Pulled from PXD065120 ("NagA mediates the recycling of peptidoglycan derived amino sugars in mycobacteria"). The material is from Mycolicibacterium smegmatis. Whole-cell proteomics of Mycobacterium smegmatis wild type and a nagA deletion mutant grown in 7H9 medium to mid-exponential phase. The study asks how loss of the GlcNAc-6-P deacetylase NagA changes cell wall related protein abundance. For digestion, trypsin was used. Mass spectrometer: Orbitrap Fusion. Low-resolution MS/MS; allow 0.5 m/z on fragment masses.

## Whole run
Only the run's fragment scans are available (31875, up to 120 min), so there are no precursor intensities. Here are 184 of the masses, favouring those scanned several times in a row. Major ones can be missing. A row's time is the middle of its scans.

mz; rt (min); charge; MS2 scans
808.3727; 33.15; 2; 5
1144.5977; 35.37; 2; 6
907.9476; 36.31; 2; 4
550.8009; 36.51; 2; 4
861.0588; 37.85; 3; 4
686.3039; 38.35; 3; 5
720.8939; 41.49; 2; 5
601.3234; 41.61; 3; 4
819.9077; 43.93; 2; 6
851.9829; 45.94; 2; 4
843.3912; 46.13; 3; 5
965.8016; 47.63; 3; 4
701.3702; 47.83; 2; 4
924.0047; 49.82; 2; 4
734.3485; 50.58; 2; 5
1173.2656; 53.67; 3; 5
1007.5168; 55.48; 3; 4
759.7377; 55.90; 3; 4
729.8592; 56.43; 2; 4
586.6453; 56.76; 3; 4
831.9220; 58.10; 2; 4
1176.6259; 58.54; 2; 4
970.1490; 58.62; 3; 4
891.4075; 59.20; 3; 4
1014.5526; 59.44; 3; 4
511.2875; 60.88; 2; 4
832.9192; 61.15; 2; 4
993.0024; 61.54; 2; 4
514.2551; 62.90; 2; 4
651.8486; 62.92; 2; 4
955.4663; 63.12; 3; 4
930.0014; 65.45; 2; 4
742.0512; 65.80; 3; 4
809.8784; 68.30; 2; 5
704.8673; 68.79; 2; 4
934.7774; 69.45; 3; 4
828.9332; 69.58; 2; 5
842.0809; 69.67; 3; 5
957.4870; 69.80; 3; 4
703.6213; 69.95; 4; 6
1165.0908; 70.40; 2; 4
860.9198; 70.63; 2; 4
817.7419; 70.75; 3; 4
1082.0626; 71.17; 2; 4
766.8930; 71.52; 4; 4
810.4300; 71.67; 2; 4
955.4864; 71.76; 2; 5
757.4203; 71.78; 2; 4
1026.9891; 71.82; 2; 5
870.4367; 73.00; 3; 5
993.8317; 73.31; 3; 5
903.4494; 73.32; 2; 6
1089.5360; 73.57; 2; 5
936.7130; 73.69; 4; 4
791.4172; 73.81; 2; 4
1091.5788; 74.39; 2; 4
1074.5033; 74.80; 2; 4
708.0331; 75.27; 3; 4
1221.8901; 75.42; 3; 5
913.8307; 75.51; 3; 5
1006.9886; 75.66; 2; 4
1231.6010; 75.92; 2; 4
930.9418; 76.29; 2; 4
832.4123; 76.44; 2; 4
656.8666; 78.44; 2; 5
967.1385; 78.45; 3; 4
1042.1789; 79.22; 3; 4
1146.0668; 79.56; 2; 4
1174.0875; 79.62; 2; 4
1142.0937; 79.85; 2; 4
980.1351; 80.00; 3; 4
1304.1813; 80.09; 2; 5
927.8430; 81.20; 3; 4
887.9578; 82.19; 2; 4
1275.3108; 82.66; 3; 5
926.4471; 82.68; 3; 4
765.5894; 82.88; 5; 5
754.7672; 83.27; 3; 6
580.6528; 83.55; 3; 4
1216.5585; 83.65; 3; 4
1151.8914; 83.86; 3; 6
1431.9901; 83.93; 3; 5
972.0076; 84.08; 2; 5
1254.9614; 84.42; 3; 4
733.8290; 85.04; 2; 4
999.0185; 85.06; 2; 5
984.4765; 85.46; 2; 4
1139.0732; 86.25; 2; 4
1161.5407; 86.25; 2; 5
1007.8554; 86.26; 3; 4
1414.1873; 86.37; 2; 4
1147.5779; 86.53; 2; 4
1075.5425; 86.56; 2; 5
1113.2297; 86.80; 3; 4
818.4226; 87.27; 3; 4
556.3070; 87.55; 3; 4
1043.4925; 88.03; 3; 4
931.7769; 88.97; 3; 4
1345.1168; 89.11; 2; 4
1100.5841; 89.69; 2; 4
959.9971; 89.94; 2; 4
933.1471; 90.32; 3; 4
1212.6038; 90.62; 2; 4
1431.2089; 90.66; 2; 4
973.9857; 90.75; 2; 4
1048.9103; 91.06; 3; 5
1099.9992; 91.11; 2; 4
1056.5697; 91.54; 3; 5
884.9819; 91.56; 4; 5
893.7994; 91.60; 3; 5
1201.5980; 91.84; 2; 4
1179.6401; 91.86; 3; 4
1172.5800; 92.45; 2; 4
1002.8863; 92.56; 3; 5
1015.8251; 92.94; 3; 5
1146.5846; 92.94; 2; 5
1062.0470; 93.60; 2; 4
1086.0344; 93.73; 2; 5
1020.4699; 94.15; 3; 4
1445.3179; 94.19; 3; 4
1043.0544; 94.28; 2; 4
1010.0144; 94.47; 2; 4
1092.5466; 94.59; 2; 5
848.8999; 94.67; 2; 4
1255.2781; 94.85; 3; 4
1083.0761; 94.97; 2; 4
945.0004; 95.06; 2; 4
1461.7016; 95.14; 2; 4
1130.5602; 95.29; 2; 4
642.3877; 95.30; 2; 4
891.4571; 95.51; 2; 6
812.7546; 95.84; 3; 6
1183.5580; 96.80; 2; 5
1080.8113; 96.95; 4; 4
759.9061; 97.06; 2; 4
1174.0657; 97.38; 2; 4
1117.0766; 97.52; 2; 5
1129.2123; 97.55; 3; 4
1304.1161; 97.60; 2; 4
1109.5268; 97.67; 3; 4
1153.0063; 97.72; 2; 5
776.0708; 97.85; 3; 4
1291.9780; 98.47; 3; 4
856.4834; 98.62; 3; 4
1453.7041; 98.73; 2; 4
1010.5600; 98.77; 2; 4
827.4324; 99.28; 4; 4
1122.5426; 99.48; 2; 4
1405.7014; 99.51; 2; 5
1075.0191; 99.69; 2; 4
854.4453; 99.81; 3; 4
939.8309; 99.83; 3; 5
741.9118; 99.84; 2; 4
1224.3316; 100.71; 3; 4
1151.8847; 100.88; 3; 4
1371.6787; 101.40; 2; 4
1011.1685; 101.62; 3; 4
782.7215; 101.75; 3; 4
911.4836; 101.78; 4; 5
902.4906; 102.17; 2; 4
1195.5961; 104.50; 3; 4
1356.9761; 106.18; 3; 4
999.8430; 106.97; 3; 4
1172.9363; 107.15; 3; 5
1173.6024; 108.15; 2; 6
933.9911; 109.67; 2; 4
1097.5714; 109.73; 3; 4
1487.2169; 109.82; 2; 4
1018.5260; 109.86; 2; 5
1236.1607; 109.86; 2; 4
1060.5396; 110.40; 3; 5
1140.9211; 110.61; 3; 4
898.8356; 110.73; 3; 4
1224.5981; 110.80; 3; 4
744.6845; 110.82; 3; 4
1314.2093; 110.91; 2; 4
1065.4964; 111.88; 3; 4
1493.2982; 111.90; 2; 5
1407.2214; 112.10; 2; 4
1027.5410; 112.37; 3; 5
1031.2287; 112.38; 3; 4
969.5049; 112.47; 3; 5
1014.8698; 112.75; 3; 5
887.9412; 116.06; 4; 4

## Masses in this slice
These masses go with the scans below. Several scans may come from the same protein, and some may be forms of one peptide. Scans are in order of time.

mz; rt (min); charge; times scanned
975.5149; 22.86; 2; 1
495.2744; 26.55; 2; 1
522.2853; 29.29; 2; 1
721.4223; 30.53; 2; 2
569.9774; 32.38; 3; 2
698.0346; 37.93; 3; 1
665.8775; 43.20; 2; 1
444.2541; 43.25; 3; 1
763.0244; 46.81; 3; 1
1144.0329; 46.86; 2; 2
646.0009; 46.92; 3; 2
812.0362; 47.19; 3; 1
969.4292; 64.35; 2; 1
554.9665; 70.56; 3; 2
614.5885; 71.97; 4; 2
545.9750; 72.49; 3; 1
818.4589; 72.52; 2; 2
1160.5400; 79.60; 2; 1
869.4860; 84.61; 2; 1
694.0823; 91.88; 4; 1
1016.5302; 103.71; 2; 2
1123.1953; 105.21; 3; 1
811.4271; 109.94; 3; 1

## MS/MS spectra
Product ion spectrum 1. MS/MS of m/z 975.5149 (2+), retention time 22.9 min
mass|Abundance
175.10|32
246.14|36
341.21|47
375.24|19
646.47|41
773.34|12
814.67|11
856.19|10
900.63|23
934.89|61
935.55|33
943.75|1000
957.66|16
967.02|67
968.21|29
Assignment: ALRPLPVAHKEM(+15.99)SEEAR
Estimated confidence: very likely
Labelled peaks: 175.10 = y1, 246.14 = y2, 341.21 = b3, 375.24 = y3

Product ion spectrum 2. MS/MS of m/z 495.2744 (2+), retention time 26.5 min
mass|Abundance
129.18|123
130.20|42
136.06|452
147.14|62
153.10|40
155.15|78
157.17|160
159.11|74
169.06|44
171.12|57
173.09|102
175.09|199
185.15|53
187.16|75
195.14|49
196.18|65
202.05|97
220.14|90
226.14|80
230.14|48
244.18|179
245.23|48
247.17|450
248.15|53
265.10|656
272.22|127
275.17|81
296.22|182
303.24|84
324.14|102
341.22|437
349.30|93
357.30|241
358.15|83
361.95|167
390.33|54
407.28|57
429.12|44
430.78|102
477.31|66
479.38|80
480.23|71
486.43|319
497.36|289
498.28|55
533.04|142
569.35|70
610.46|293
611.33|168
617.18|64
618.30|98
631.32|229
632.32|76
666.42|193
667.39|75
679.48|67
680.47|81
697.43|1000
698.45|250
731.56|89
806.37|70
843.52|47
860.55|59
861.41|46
Assignment: EYSLRPPK
Estimated confidence: near certain
Labelled peaks: 129.18 = y1-18, 136.06 = imm(Y), 147.14 = y1, 226.14 = y2-18, 244.18 = y2, 265.10 = a2, 275.17 = b2-18, 324.14 = y3-17, 341.22 = y3, 349.30 = y6^2, 430.78 = y7^2, 486.43 = precursor-18^2, 497.36 = y4, 498.28 = y4 13C, 610.46 = y5, 631.32 = b5-18, 679.48 = y6-18, 697.43 = y6, 698.45 = y6 13C, 860.55 = y7

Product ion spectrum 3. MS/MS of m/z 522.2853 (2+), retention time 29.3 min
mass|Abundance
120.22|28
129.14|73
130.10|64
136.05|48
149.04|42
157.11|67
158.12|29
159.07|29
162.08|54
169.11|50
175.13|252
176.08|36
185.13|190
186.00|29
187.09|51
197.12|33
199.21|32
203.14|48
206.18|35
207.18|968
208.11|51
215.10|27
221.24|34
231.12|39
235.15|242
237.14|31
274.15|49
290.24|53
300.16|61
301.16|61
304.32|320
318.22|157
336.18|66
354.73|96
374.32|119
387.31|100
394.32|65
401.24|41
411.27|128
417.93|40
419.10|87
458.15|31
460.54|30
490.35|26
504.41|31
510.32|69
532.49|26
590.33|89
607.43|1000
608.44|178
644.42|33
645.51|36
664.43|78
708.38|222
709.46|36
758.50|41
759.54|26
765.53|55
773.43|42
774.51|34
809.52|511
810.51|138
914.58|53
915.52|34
Assignment: SFTTPVHVR
Estimated confidence: near certain
Labelled peaks: 120.22 = imm(F), 157.11 = y1-18, 175.13 = y1, 207.18 = a2, 235.15 = b2, 274.15 = y2, 304.32 = y5^2, 318.22 = b3-18, 336.18 = b3, 354.73 = y6^2, 394.32 = y3-17, 411.27 = y3, 419.10 = b4-18, 510.32 = y4, 590.33 = y5-17, 607.43 = y5, 608.44 = y5 13C, 708.38 = y6, 709.46 = y6 13C, 809.52 = y7, 810.51 = y7 13C

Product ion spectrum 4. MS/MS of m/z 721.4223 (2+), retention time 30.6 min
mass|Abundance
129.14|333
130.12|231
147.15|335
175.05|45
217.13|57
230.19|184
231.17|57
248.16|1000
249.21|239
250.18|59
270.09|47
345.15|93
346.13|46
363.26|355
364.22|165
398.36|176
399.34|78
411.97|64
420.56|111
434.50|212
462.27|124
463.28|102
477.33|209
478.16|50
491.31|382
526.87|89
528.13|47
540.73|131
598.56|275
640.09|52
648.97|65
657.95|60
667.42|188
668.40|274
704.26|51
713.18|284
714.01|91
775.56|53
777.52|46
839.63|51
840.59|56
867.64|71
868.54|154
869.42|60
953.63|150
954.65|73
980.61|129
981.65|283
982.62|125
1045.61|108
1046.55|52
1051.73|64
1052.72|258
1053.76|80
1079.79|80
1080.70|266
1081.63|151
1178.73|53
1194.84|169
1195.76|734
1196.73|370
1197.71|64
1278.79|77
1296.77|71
Assignment: KLRPGDSLLVDTK
Estimated confidence: near certain
Labelled peaks: 129.14 = y1-18, 147.15 = y1, 230.19 = y2-18, 248.16 = y2, 345.15 = y3-18 or y6^2, 363.26 = y3, 398.36 = b3, 434.50 = b8^2, 462.27 = y4, 477.33 = b4-18, 478.16 = b4-18 13C, 667.42 = b6, 775.56 = y7, 839.63 = a8, 867.64 = b8, 980.61 = b9, 1051.73 = a10, 1079.79 = b10, 1194.84 = b11, 1278.79 = b12-17, 1296.77 = y12-17

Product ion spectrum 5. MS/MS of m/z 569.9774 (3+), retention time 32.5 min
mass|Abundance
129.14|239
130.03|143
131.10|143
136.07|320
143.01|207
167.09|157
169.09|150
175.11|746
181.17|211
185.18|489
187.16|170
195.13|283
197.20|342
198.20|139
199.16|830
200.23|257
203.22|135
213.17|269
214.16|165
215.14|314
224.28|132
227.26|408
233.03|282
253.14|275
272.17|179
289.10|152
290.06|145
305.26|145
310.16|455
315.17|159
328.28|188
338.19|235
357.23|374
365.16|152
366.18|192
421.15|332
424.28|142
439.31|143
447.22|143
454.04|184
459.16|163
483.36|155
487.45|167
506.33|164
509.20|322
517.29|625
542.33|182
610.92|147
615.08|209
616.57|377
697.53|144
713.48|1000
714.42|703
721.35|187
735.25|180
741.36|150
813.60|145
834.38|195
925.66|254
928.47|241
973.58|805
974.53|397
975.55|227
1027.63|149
Assignment: LLAQGHDPYPVKVDR
Estimated confidence: near certain
Labelled peaks: 136.07 = imm(Y), 175.11 = y1, 195.13 = y3^2, 199.16 = a2, 227.26 = b2, 272.17 = y2-18, 357.23 = y6^2, 483.36 = b5, 487.45 = y8^2, 517.29 = y4, 616.57 = y5, 713.48 = y6, 741.36 = y13^2, 973.58 = y8, 974.53 = y8 13C

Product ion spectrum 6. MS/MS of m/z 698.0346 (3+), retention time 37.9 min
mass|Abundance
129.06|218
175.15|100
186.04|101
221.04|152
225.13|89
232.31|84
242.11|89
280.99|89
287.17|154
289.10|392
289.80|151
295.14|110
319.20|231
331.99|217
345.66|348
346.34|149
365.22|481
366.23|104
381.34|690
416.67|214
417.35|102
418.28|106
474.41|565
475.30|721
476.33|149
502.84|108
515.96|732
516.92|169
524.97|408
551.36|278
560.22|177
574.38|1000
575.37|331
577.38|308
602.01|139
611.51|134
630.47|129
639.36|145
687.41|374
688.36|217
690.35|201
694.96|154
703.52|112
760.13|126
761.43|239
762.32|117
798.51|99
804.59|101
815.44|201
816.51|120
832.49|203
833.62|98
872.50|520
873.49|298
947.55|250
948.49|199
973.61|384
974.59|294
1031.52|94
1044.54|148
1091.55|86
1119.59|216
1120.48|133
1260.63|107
Assignment: RAHPDLAADTATGQIVGVSGR
Estimated confidence: near certain
Labelled peaks: 129.06 = a1, 175.15 = y1, 289.10 = b5^2, 319.20 = y3, 345.66 = b6^2, 365.22 = b3, 366.23 = b3 13C, 381.34 = b7^2, 416.67 = b8^2, 418.28 = y4, 474.41 = b9^2, 475.30 = y5, 476.33 = y5 13C, 515.96 = b10-18^2, 524.97 = b10^2, 551.36 = b11-18^2, 560.22 = b11^2 or b5-17, 574.38 = y6, 575.37 = y6 13C, 577.38 = b5, 602.01 = b12-18^2, 630.47 = b13-18^2, 639.36 = b13^2, 687.41 = y7, 688.36 = y7 13C, 690.35 = b6, 703.52 = b14^2, 760.13 = b15^2, 761.43 = b7, 762.32 = b7 13C, 798.51 = y8-17, 815.44 = y8 or b8-17, 832.49 = b8, 833.62 = b8 13C, 872.50 = y9, 873.49 = y9 13C, 947.55 = b9, 973.61 = y10, 974.59 = y10 13C, 1031.52 = b10-17, 1044.54 = y11, 1119.59 = b11, 1120.48 = b11 13C, 1260.63 = y13 or b13-17

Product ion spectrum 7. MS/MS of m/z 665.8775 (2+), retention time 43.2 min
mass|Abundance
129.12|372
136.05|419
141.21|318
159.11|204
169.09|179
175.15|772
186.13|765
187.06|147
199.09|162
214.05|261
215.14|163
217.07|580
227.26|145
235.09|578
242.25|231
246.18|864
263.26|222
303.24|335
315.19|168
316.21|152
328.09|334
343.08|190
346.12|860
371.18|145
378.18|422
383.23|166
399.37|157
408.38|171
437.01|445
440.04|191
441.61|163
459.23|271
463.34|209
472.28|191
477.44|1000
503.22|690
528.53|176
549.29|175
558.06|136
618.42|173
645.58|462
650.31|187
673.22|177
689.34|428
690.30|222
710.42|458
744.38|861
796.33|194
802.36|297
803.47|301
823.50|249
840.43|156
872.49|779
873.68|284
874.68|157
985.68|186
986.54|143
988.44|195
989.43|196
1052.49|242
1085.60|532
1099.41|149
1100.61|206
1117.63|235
Assignment: YVDLIVRPEAR
Estimated confidence: near certain
Labelled peaks: 175.15 = y1, 235.09 = a2, 246.18 = y2, 263.26 = b2, 378.18 = b3, 463.34 = a4, 472.28 = y4, 477.44 = y8^2, 823.50 = y7-17, 840.43 = y7, 1085.60 = b9

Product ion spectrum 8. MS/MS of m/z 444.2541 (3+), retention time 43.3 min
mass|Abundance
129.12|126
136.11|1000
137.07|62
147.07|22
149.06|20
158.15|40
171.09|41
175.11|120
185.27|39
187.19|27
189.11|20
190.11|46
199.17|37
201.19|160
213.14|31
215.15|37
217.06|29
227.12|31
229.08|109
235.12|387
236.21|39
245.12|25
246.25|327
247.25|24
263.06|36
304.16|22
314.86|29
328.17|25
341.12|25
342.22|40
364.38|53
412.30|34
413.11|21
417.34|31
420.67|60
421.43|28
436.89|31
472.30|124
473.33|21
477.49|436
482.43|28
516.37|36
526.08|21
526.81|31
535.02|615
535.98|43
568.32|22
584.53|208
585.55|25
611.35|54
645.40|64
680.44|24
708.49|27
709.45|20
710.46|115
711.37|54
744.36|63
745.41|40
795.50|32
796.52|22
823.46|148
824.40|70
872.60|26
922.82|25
Same neutral mass as scan 7, in a different charge state and at about the same time. The peaks in common include that scan's b2, y1, y2, y4 and y8^2.
Assignment: YVDLIVRPEAR
Estimated confidence: near certain
Labelled peaks: 136.11 = imm(Y), 175.11 = y1, 229.08 = y2-17, 235.12 = a2, 245.12 = b2-18, 246.25 = y2, 263.06 = b2, 314.86 = y5^2, 364.38 = y6^2, 472.30 = y4, 477.49 = y8^2, 535.02 = y9^2, 584.53 = y10^2, 710.46 = y6-17, 711.37 = y6-17 13C, 823.46 = y7-17, 824.40 = y7-17 13C

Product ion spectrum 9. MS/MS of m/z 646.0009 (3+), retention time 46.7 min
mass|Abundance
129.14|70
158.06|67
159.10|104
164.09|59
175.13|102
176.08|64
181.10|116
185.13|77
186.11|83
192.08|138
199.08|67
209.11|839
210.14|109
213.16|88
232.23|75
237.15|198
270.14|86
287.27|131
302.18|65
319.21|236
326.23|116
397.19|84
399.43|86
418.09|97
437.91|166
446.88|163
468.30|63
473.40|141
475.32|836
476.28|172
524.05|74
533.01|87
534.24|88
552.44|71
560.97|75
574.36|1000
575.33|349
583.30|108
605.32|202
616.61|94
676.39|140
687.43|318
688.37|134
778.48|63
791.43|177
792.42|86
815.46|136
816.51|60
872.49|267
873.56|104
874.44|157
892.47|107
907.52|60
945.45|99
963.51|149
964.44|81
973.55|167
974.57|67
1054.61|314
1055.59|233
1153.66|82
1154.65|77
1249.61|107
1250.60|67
Compared with scan 6, this peptide measures about 156.10 Da lighter. Recurring here: scan 6's y1, y3, y5, y6, y7, y9 and y10. Moved by the same mass: that scan's b3 to 209.11 (b2 here), b6 to 534.24 (b5 here), b7 to 605.32 (b6 here), b8 to 676.39 (b7 here), b9 to 791.43 (b8 here).
Assignment: AHPDLAADTATGQIVGVSGR
Estimated confidence: near certain
Labelled peaks: 158.06 = y1-17, 175.13 = y1, 181.10 = a2, 209.11 = b2, 232.23 = y2, 302.18 = y3-17, 319.21 = y3, 446.88 = b9^2, 473.40 = b10-18^2, 475.32 = y5, 476.28 = y5 13C, 533.01 = b11^2, 534.24 = b5, 552.44 = b12-18^2, 574.36 = y6, 575.33 = y6 13C, 605.32 = b6, 676.39 = b7, 687.43 = y7, 688.37 = y7 13C, 791.43 = b8, 792.42 = b8 13C, 815.46 = y8, 816.51 = y8 13C, 872.49 = y9, 873.56 = y9 13C, 874.44 = b9-18, 892.47 = b9, 945.45 = b10-18, 963.51 = b10, 964.44 = b10 13C, 973.55 = y10, 974.57 = y10 13C, 1249.61 = b13, 1250.60 = b13 13C

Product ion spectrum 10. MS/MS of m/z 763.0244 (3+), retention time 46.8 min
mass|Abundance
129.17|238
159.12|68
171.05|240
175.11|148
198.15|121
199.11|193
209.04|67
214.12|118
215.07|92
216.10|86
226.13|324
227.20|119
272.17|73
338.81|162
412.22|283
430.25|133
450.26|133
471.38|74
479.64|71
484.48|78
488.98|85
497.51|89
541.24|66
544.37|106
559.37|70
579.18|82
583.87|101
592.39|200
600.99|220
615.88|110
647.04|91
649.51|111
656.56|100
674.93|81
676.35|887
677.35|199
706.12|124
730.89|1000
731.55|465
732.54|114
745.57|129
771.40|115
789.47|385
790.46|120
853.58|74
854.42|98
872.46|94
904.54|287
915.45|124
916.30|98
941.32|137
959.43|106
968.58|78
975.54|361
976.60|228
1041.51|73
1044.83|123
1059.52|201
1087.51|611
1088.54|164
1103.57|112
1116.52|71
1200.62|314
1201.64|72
Assignment: TPADRDDTSQPQADIPEQFR
Estimated confidence: near certain
Labelled peaks: 171.05 = a2, 175.11 = y1, 199.11 = b2, 338.81 = y5^2, 450.26 = y3, 541.24 = b5, 544.37 = b10^2, 579.18 = y4, 583.87 = b11-18^2, 600.99 = y10^2, 676.35 = y5, 677.35 = y5 13C, 771.40 = b7, 789.47 = y6, 790.46 = y6 13C, 854.42 = b8-18, 872.46 = b8, 904.54 = y7, 941.32 = b9-18, 959.43 = b9, 975.54 = y8, 976.60 = y8 13C, 1087.51 = b10, 1088.54 = b10 13C, 1103.57 = y9, 1200.62 = y10, 1201.64 = y10 13C

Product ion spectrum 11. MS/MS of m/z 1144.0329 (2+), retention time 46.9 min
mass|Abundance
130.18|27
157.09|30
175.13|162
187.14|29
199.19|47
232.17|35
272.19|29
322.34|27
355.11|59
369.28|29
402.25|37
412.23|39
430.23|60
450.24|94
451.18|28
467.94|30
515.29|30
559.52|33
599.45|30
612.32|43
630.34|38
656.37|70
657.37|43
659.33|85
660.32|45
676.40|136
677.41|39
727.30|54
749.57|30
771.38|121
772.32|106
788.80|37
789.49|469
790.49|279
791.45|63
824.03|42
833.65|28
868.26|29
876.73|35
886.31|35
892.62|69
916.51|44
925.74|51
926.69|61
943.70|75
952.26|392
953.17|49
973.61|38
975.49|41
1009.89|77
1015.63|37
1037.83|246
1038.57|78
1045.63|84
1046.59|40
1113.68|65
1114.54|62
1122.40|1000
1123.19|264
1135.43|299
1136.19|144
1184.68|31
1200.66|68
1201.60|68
The same neutral mass as scan 10, in a different charge state and at about the same time. Shared peaks include that scan's b2, b7, y1, y3, y5, y6, y8 and y10.
Assignment: TPADRDDTSQPQADIPEQFR
Estimated confidence: near certain
Labelled peaks: 157.09 = y1-18, 175.13 = y1, 199.19 = b2, 322.34 = y2, 450.24 = y3, 451.18 = y3 13C, 656.37 = b6, 659.33 = y5-17, 660.32 = y5-17 13C, 676.40 = y5, 677.41 = y5 13C, 771.38 = b7, 789.49 = y6, 790.49 = y6 13C, 952.26 = y16^2, 975.49 = y8, 1184.68 = b11, 1200.66 = y10

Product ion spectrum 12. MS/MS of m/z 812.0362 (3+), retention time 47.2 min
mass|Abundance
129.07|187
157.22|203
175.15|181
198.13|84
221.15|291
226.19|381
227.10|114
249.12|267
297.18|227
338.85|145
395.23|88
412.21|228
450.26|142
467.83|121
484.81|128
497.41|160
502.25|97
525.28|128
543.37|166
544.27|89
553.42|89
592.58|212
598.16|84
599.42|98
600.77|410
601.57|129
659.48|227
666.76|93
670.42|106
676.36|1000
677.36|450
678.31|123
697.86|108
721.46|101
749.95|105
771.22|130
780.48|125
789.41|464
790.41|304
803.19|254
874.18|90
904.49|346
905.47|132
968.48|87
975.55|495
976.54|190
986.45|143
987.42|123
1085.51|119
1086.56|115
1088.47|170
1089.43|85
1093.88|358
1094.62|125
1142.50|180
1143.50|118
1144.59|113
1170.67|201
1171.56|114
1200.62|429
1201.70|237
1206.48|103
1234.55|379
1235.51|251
Against scan 10, this peptide measures about 147.04 Da heavier. Recurring here: scan 10's y3, y5, y5^2, y6, y7, y8, y10 and y10^2. Shifted by that mass: scan 10's b10 to 1234.55 (b11 here).
Assignment: M(+15.99)TPADRDDTSQPQADIPEQFR
Estimated confidence: near certain
Labelled peaks: 175.15 = y1, 221.15 = a2, 249.12 = b2, 338.85 = y5^2, 395.23 = y6^2, 450.26 = y3, 600.77 = y10^2, 670.42 = b6-18, 676.36 = y5, 677.36 = y5 13C, 721.46 = b13-18^2, 789.41 = y6, 790.41 = y6 13C, 874.18 = y15^2, 904.49 = y7, 905.47 = y7 13C, 975.55 = y8, 976.54 = y8 13C, 1088.47 = b10-18, 1089.43 = b10-18 13C, 1093.88 = y19^2, 1200.62 = y10, 1201.70 = y10 13C, 1234.55 = b11, 1235.51 = b11 13C

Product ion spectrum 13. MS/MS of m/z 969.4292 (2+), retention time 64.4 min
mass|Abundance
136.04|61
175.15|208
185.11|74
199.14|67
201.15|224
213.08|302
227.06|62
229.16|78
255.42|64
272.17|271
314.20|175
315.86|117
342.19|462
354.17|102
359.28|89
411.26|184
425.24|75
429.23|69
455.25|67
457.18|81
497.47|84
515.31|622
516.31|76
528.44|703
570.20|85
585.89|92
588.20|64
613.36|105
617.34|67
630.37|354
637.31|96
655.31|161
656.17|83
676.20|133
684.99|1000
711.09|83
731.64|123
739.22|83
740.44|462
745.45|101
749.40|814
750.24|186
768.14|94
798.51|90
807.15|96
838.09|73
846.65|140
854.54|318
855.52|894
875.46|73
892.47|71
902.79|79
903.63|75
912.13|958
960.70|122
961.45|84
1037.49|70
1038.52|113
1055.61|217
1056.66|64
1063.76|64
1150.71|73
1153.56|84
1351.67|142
Assignment: DLPDEPTDYFDDSRPR
Estimated confidence: near certain
Labelled peaks: 136.04 = imm(Y), 175.15 = y1, 201.15 = a2, 229.16 = b2, 272.17 = y2, 411.26 = y3-17, 515.31 = y4, 516.31 = y4 13C, 528.44 = y8^2, 570.20 = b5, 585.89 = y9^2, 613.36 = y5-17, 630.37 = y5, 684.99 = y11^2, 740.44 = a7 or y12-18^2, 745.45 = y6, 749.40 = y12^2, 807.15 = y13^2, 855.52 = y14^2, 875.46 = y7-17, 892.47 = y7, 912.13 = y15^2, 960.70 = precursor-18^2, 1037.49 = y8-18, 1038.52 = y8-17, 1055.61 = y8, 1056.66 = y8 13C, 1153.56 = y9-17, 1351.67 = y11-17

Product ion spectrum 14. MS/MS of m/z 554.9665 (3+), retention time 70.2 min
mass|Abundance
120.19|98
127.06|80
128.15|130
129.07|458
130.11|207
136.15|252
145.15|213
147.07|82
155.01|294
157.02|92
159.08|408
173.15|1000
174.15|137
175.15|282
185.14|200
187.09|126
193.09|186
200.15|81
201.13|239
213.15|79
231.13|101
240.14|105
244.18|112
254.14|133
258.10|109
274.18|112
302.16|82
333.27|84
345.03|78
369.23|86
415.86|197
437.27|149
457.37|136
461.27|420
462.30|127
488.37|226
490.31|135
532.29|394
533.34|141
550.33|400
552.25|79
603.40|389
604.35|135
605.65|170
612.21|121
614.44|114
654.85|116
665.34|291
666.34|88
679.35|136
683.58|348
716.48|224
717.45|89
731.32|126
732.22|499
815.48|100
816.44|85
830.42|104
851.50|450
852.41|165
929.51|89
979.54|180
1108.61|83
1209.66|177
Assignment: SIPGVTEKWDLYVR
Estimated confidence: near certain
Labelled peaks: 136.15 = imm(Y), 159.08 = imm(W), 173.15 = a2, 175.15 = y1, 201.13 = b2, 274.18 = y2, 333.27 = y5^2, 437.27 = y3, 490.31 = y7^2, 532.29 = y4-18, 550.33 = y4, 654.85 = y10^2, 665.34 = y5, 666.34 = y5 13C, 683.58 = y11^2, 732.22 = y12^2, 851.50 = y6, 852.41 = y6 13C, 979.54 = y7, 1108.61 = y8, 1209.66 = y9

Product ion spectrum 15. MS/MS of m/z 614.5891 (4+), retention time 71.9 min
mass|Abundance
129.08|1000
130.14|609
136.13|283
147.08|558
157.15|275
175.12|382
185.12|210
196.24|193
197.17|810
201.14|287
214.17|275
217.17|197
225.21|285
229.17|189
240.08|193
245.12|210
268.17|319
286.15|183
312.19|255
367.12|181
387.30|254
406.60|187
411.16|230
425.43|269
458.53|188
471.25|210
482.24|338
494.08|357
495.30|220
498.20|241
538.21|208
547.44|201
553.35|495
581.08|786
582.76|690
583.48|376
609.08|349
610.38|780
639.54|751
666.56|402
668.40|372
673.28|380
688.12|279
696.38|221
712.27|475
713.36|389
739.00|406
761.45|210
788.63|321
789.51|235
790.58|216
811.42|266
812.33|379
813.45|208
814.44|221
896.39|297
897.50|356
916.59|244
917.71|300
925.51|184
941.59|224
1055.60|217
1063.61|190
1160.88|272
Assignment: QIEQIRDAVELPFLHKDLYK
Estimated confidence: very likely
Labelled peaks: 129.08 = y1-18, 136.13 = imm(Y), 147.08 = y1, 214.17 = a2, 225.21 = b2-17, 425.43 = y10^3, 471.25 = a4, 538.21 = y4, 581.08 = y9^2, 610.38 = precursor-18^4, 639.54 = b11-18^2, 666.56 = y5, 688.12 = b12-18^2, 739.00 = y18^3, 761.45 = b13-18^2, 916.59 = y7, 1063.61 = y8, 1160.88 = y9

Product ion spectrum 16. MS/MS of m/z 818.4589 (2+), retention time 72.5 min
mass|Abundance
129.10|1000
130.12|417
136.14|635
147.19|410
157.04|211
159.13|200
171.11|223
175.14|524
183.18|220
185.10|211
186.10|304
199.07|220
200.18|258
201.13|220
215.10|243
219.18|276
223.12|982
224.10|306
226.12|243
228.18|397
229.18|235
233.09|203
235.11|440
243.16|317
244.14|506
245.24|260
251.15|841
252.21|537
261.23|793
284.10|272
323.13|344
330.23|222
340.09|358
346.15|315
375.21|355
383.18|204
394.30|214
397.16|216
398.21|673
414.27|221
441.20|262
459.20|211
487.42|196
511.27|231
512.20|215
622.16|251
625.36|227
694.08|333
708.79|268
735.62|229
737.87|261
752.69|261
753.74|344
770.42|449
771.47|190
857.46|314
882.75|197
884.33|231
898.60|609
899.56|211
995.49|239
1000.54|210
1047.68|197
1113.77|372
Assignment: SYFLNIKGPELLNK
Estimated confidence: near certain
Labelled peaks: 129.10 = y1-18, 136.14 = imm(Y), 147.19 = y1, 223.12 = a2, 233.09 = b2-18, 243.16 = y2-18, 251.15 = b2, 261.23 = y2, 398.21 = b3, 487.42 = y4, 511.27 = b4, 625.36 = b5, 770.42 = y7, 771.47 = y7 13C, 898.60 = y8, 899.56 = y8 13C

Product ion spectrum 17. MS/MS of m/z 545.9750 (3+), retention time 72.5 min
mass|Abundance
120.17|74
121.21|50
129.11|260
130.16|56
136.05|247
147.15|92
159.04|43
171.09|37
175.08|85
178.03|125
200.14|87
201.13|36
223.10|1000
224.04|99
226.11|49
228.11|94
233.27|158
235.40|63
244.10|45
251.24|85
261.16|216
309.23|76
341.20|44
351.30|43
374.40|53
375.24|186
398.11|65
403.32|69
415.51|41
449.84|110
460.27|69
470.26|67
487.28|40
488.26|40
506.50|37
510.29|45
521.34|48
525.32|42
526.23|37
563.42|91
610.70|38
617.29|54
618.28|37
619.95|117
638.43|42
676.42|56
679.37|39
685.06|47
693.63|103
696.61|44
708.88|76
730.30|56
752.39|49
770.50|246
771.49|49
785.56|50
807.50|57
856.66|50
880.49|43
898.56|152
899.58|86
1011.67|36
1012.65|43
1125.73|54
Same neutral mass as scan 16, in a different charge state and at about the same time. Recurring here: scan 16's b2, b3, y1, y2, y4, y7 and y8.
Assignment: SYFLNIKGPELLNK
Estimated confidence: near certain
Labelled peaks: 120.17 = imm(F), 129.11 = y1-18, 136.05 = imm(Y), 147.15 = y1, 223.10 = a2, 251.24 = b2, 261.16 = y2, 374.40 = y3, 398.11 = b3, 449.84 = y8^2, 487.28 = y4, 506.50 = y9^2, 563.42 = y10^2, 619.95 = y11^2, 693.63 = y12^2, 770.50 = y7, 771.49 = y7 13C, 898.56 = y8, 899.58 = y8 13C, 1011.67 = y9, 1125.73 = y10

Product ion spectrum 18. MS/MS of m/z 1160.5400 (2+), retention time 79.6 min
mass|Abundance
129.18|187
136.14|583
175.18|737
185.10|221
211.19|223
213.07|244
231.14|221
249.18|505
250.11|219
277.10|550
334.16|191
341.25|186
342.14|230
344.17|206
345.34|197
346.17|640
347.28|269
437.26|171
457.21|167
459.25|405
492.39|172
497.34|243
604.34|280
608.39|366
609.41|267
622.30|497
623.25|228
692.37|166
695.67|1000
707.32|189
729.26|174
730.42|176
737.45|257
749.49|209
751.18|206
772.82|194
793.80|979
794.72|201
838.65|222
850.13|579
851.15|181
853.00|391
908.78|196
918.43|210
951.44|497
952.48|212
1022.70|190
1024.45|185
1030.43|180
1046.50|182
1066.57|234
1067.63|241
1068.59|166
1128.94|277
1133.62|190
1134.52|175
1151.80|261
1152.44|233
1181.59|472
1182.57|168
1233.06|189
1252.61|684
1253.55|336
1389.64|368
Assignment: YLTEDLPVHADDLTEFNGDR
Estimated confidence: near certain
Labelled peaks: 175.18 = y1, 249.18 = a2, 277.10 = b2, 604.34 = b5-18, 608.39 = y5, 622.30 = b5, 623.25 = b5 13C, 695.67 = y12^2, 707.32 = a6, 737.45 = y6, 793.80 = y14^2, 850.13 = y15^2, 951.44 = y8, 952.48 = y8 13C, 1022.70 = y18^2, 1066.57 = y9, 1068.59 = b9, 1151.80 = precursor-18^2, 1181.59 = y10, 1182.57 = y10 13C, 1252.61 = y11, 1253.55 = y11 13C, 1389.64 = y12

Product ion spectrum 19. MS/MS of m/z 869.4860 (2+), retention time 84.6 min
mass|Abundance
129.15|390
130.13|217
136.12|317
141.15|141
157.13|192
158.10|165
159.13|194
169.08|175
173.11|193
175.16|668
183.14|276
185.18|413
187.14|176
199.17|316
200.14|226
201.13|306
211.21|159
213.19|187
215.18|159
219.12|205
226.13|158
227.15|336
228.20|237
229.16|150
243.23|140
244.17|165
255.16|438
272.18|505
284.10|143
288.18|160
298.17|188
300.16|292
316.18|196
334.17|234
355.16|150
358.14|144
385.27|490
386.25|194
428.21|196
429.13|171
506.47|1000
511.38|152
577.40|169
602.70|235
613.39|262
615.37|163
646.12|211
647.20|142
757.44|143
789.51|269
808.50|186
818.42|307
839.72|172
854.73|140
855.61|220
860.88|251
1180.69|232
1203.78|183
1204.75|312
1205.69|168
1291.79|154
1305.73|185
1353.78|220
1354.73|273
Assignment: LWQIADRLEVEIPR
Estimated confidence: near certain
Labelled peaks: 157.13 = y1-18, 159.13 = imm(W), 175.16 = y1, 255.16 = y2-17, 272.18 = y2 or a2, 300.16 = b2, 385.27 = y3, 428.21 = b3, 506.47 = y8^2, 613.39 = y5, 855.61 = y7, 1180.69 = y10-17, 1353.78 = b11

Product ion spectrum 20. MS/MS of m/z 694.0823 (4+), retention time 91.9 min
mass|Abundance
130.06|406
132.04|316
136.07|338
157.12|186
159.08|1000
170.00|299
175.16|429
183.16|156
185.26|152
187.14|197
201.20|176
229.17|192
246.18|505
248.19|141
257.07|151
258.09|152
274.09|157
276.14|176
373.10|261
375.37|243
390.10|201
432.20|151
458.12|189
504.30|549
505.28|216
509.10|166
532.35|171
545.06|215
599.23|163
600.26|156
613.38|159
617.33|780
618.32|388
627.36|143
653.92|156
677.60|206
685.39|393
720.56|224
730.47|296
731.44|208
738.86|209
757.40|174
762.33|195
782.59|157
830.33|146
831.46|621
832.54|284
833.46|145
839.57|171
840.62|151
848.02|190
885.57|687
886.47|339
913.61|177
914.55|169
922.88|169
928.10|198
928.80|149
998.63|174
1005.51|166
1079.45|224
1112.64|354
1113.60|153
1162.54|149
Assignment: WSDIDMYQHINHATMVTILEEAR
Estimated confidence: near certain
Labelled peaks: 136.07 = imm(Y), 157.12 = y1-18, 159.08 = imm(W), 175.16 = y1, 229.17 = y2-17, 246.18 = y2, 274.09 = b2, 375.37 = y3, 504.30 = y4, 505.28 = y4 13C, 617.33 = y5 or b5, 730.47 = y6, 831.46 = y7, 832.54 = y7 13C, 848.02 = b14-18^2, 913.61 = b15-18^2 or y8-17, 1079.45 = y18^2 or b18^2, 1162.54 = y10

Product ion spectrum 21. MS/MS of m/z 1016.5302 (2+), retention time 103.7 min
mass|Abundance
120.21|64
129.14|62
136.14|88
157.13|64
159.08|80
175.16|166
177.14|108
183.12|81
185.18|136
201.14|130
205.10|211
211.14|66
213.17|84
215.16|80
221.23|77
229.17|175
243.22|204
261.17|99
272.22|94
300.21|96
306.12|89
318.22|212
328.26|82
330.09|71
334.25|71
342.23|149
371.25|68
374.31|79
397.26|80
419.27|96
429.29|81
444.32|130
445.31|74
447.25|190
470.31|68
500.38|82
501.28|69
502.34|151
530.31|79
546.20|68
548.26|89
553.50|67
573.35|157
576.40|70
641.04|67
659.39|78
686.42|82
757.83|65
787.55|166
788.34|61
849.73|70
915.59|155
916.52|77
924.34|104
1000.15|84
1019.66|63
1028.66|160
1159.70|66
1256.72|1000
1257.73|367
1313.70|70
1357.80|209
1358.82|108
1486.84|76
Assignment: GFLEVETPMLQTLAGGAAAR
Estimated confidence: near certain
Labelled peaks: 120.21 = imm(F), 157.13 = y1-18, 175.16 = y1, 177.14 = a2, 205.10 = b2, 229.17 = y2-17, 300.21 = b3-18 or y3-17, 318.22 = b3, 371.25 = y4-17, 419.27 = a4, 429.29 = b4-18, 445.31 = y5, 447.25 = b4, 502.34 = y6, 546.20 = b5, 573.35 = y7, 686.42 = y8, 787.55 = y9, 915.59 = y10, 916.52 = y10 13C, 1028.66 = y11, 1159.70 = y12, 1256.72 = y13, 1257.73 = y13 13C, 1357.80 = y14, 1358.82 = y14 13C, 1486.84 = y15

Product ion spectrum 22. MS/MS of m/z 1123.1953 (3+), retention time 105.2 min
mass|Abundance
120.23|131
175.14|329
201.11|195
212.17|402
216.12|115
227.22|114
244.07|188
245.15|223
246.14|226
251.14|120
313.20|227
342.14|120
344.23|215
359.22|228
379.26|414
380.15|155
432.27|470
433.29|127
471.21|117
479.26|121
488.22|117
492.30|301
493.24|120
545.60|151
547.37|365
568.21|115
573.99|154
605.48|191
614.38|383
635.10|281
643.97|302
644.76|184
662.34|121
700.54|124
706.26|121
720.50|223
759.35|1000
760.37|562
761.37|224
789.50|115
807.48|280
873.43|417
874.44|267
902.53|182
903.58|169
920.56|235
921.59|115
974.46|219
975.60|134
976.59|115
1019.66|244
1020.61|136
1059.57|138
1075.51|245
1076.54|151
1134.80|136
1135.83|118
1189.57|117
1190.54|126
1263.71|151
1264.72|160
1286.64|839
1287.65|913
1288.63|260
Assignment: IQHLLDSIVDEFAENEDLPNTTNPDDWAR
Estimated confidence: near certain
Labelled peaks: 120.23 = imm(F), 175.14 = y1, 246.14 = y2, 379.26 = b3, 432.27 = y3, 433.29 = y3 13C, 492.30 = b4, 493.24 = b4 13C, 547.37 = y4, 605.48 = b5, 643.97 = y11^2, 662.34 = y5, 700.54 = y12^2, 720.50 = b6, 759.35 = y6, 760.37 = y6 13C, 789.50 = b7-18, 807.48 = b7, 873.43 = y7, 874.44 = y7 13C, 902.53 = b8-18, 920.56 = b8, 921.59 = b8 13C, 974.46 = y8, 975.60 = y8 13C, 1019.66 = b9, 1020.61 = b9 13C, 1075.51 = y9, 1076.54 = y9 13C, 1134.80 = b10, 1135.83 = b10 13C, 1189.57 = y10, 1263.71 = b11, 1286.64 = y11

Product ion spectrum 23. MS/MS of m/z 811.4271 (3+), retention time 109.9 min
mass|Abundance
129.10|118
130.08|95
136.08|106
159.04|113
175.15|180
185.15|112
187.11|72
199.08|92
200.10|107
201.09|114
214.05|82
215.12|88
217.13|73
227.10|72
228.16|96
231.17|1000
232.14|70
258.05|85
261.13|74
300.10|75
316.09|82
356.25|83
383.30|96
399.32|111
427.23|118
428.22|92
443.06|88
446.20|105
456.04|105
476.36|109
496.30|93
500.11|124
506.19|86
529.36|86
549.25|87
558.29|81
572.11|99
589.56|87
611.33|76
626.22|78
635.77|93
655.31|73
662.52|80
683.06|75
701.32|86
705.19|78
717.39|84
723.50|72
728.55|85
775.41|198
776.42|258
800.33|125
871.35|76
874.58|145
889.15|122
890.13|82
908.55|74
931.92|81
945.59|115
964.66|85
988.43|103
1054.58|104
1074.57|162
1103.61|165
Assignment: LNEALTVVEAGNFEAVGEISTLR
Estimated confidence: very likely
Labelled peaks: 175.15 = y1, 200.10 = a2, 228.16 = b2, 476.36 = y4, 549.25 = b11^2, 611.33 = y11^2, 775.41 = y7, 874.58 = y8, 945.59 = y9, 1074.57 = y10

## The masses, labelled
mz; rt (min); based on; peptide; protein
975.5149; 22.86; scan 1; ALRPLPVAHKEM(+15.99)SEEAR; lysS
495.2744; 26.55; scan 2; EYSLRPPK; mpa
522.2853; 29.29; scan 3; SFTTPVHVR; Thioesterase (A0R1C1)
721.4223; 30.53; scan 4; KLRPGDSLLVDTK; mpa
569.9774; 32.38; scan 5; LLAQGHDPYPVKVDR; lysS
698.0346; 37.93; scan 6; RAHPDLAADTATGQIVGVSGR; lysS
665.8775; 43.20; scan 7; YVDLIVRPEAR; lysS
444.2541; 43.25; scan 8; YVDLIVRPEAR; lysS
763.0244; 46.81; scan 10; TPADRDDTSQPQADIPEQFR; lysS
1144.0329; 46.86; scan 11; TPADRDDTSQPQADIPEQFR; lysS
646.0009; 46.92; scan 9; AHPDLAADTATGQIVGVSGR; lysS
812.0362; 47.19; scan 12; M(+15.99)TPADRDDTSQPQADIPEQFR; lysS
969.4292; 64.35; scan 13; DLPDEPTDYFDDSRPR; mpa
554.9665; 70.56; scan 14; SIPGVTEKWDLYVR; lysS
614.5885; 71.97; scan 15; QIEQIRDAVELPFLHKDLYK; mpa
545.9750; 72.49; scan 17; SYFLNIKGPELLNK; mpa
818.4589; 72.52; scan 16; SYFLNIKGPELLNK; mpa
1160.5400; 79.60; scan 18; YLTEDLPVHADDLTEFNGDR; mpa
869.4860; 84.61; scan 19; LWQIADRLEVEIPR; lysS
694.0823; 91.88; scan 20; WSDIDMYQHINHATMVTILEEAR; Thioesterase (A0R1C1)
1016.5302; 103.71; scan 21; GFLEVETPMLQTLAGGAAAR; lysS
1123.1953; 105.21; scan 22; IQHLLDSIVDEFAENEDLPNTTNPDDWAR; mpa
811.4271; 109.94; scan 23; LNEALTVVEAGNFEAVGEISTLR; mpa

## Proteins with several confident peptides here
- Scans 1, 5, 6, 7, 8, 9, 10, 11, 12, 14, 19 and 21: 10 peptides of Lysine--tRNA ligase (lysS, A0R577). These scans cover residues 1-21, 30-44, 53-73, 150-166, 171-181, 202-221, 351-364 and 408-421 of its 507 residues.
- Scans 2, 4, 13, 15, 16, 17, 18, 22 and 23: 8 peptides of Proteasome-associated ATPase (mpa, A0QZ54). These scans cover residues 147-169, 201-229, 264-291, 331-344, 456-475 and 548-576 of its 613 residues.
- Scans 3 and 20: 2 peptides of Thioesterase (MSMEG_4698, A0R1C1). These scans cover residues 2-33 of its 135 residues.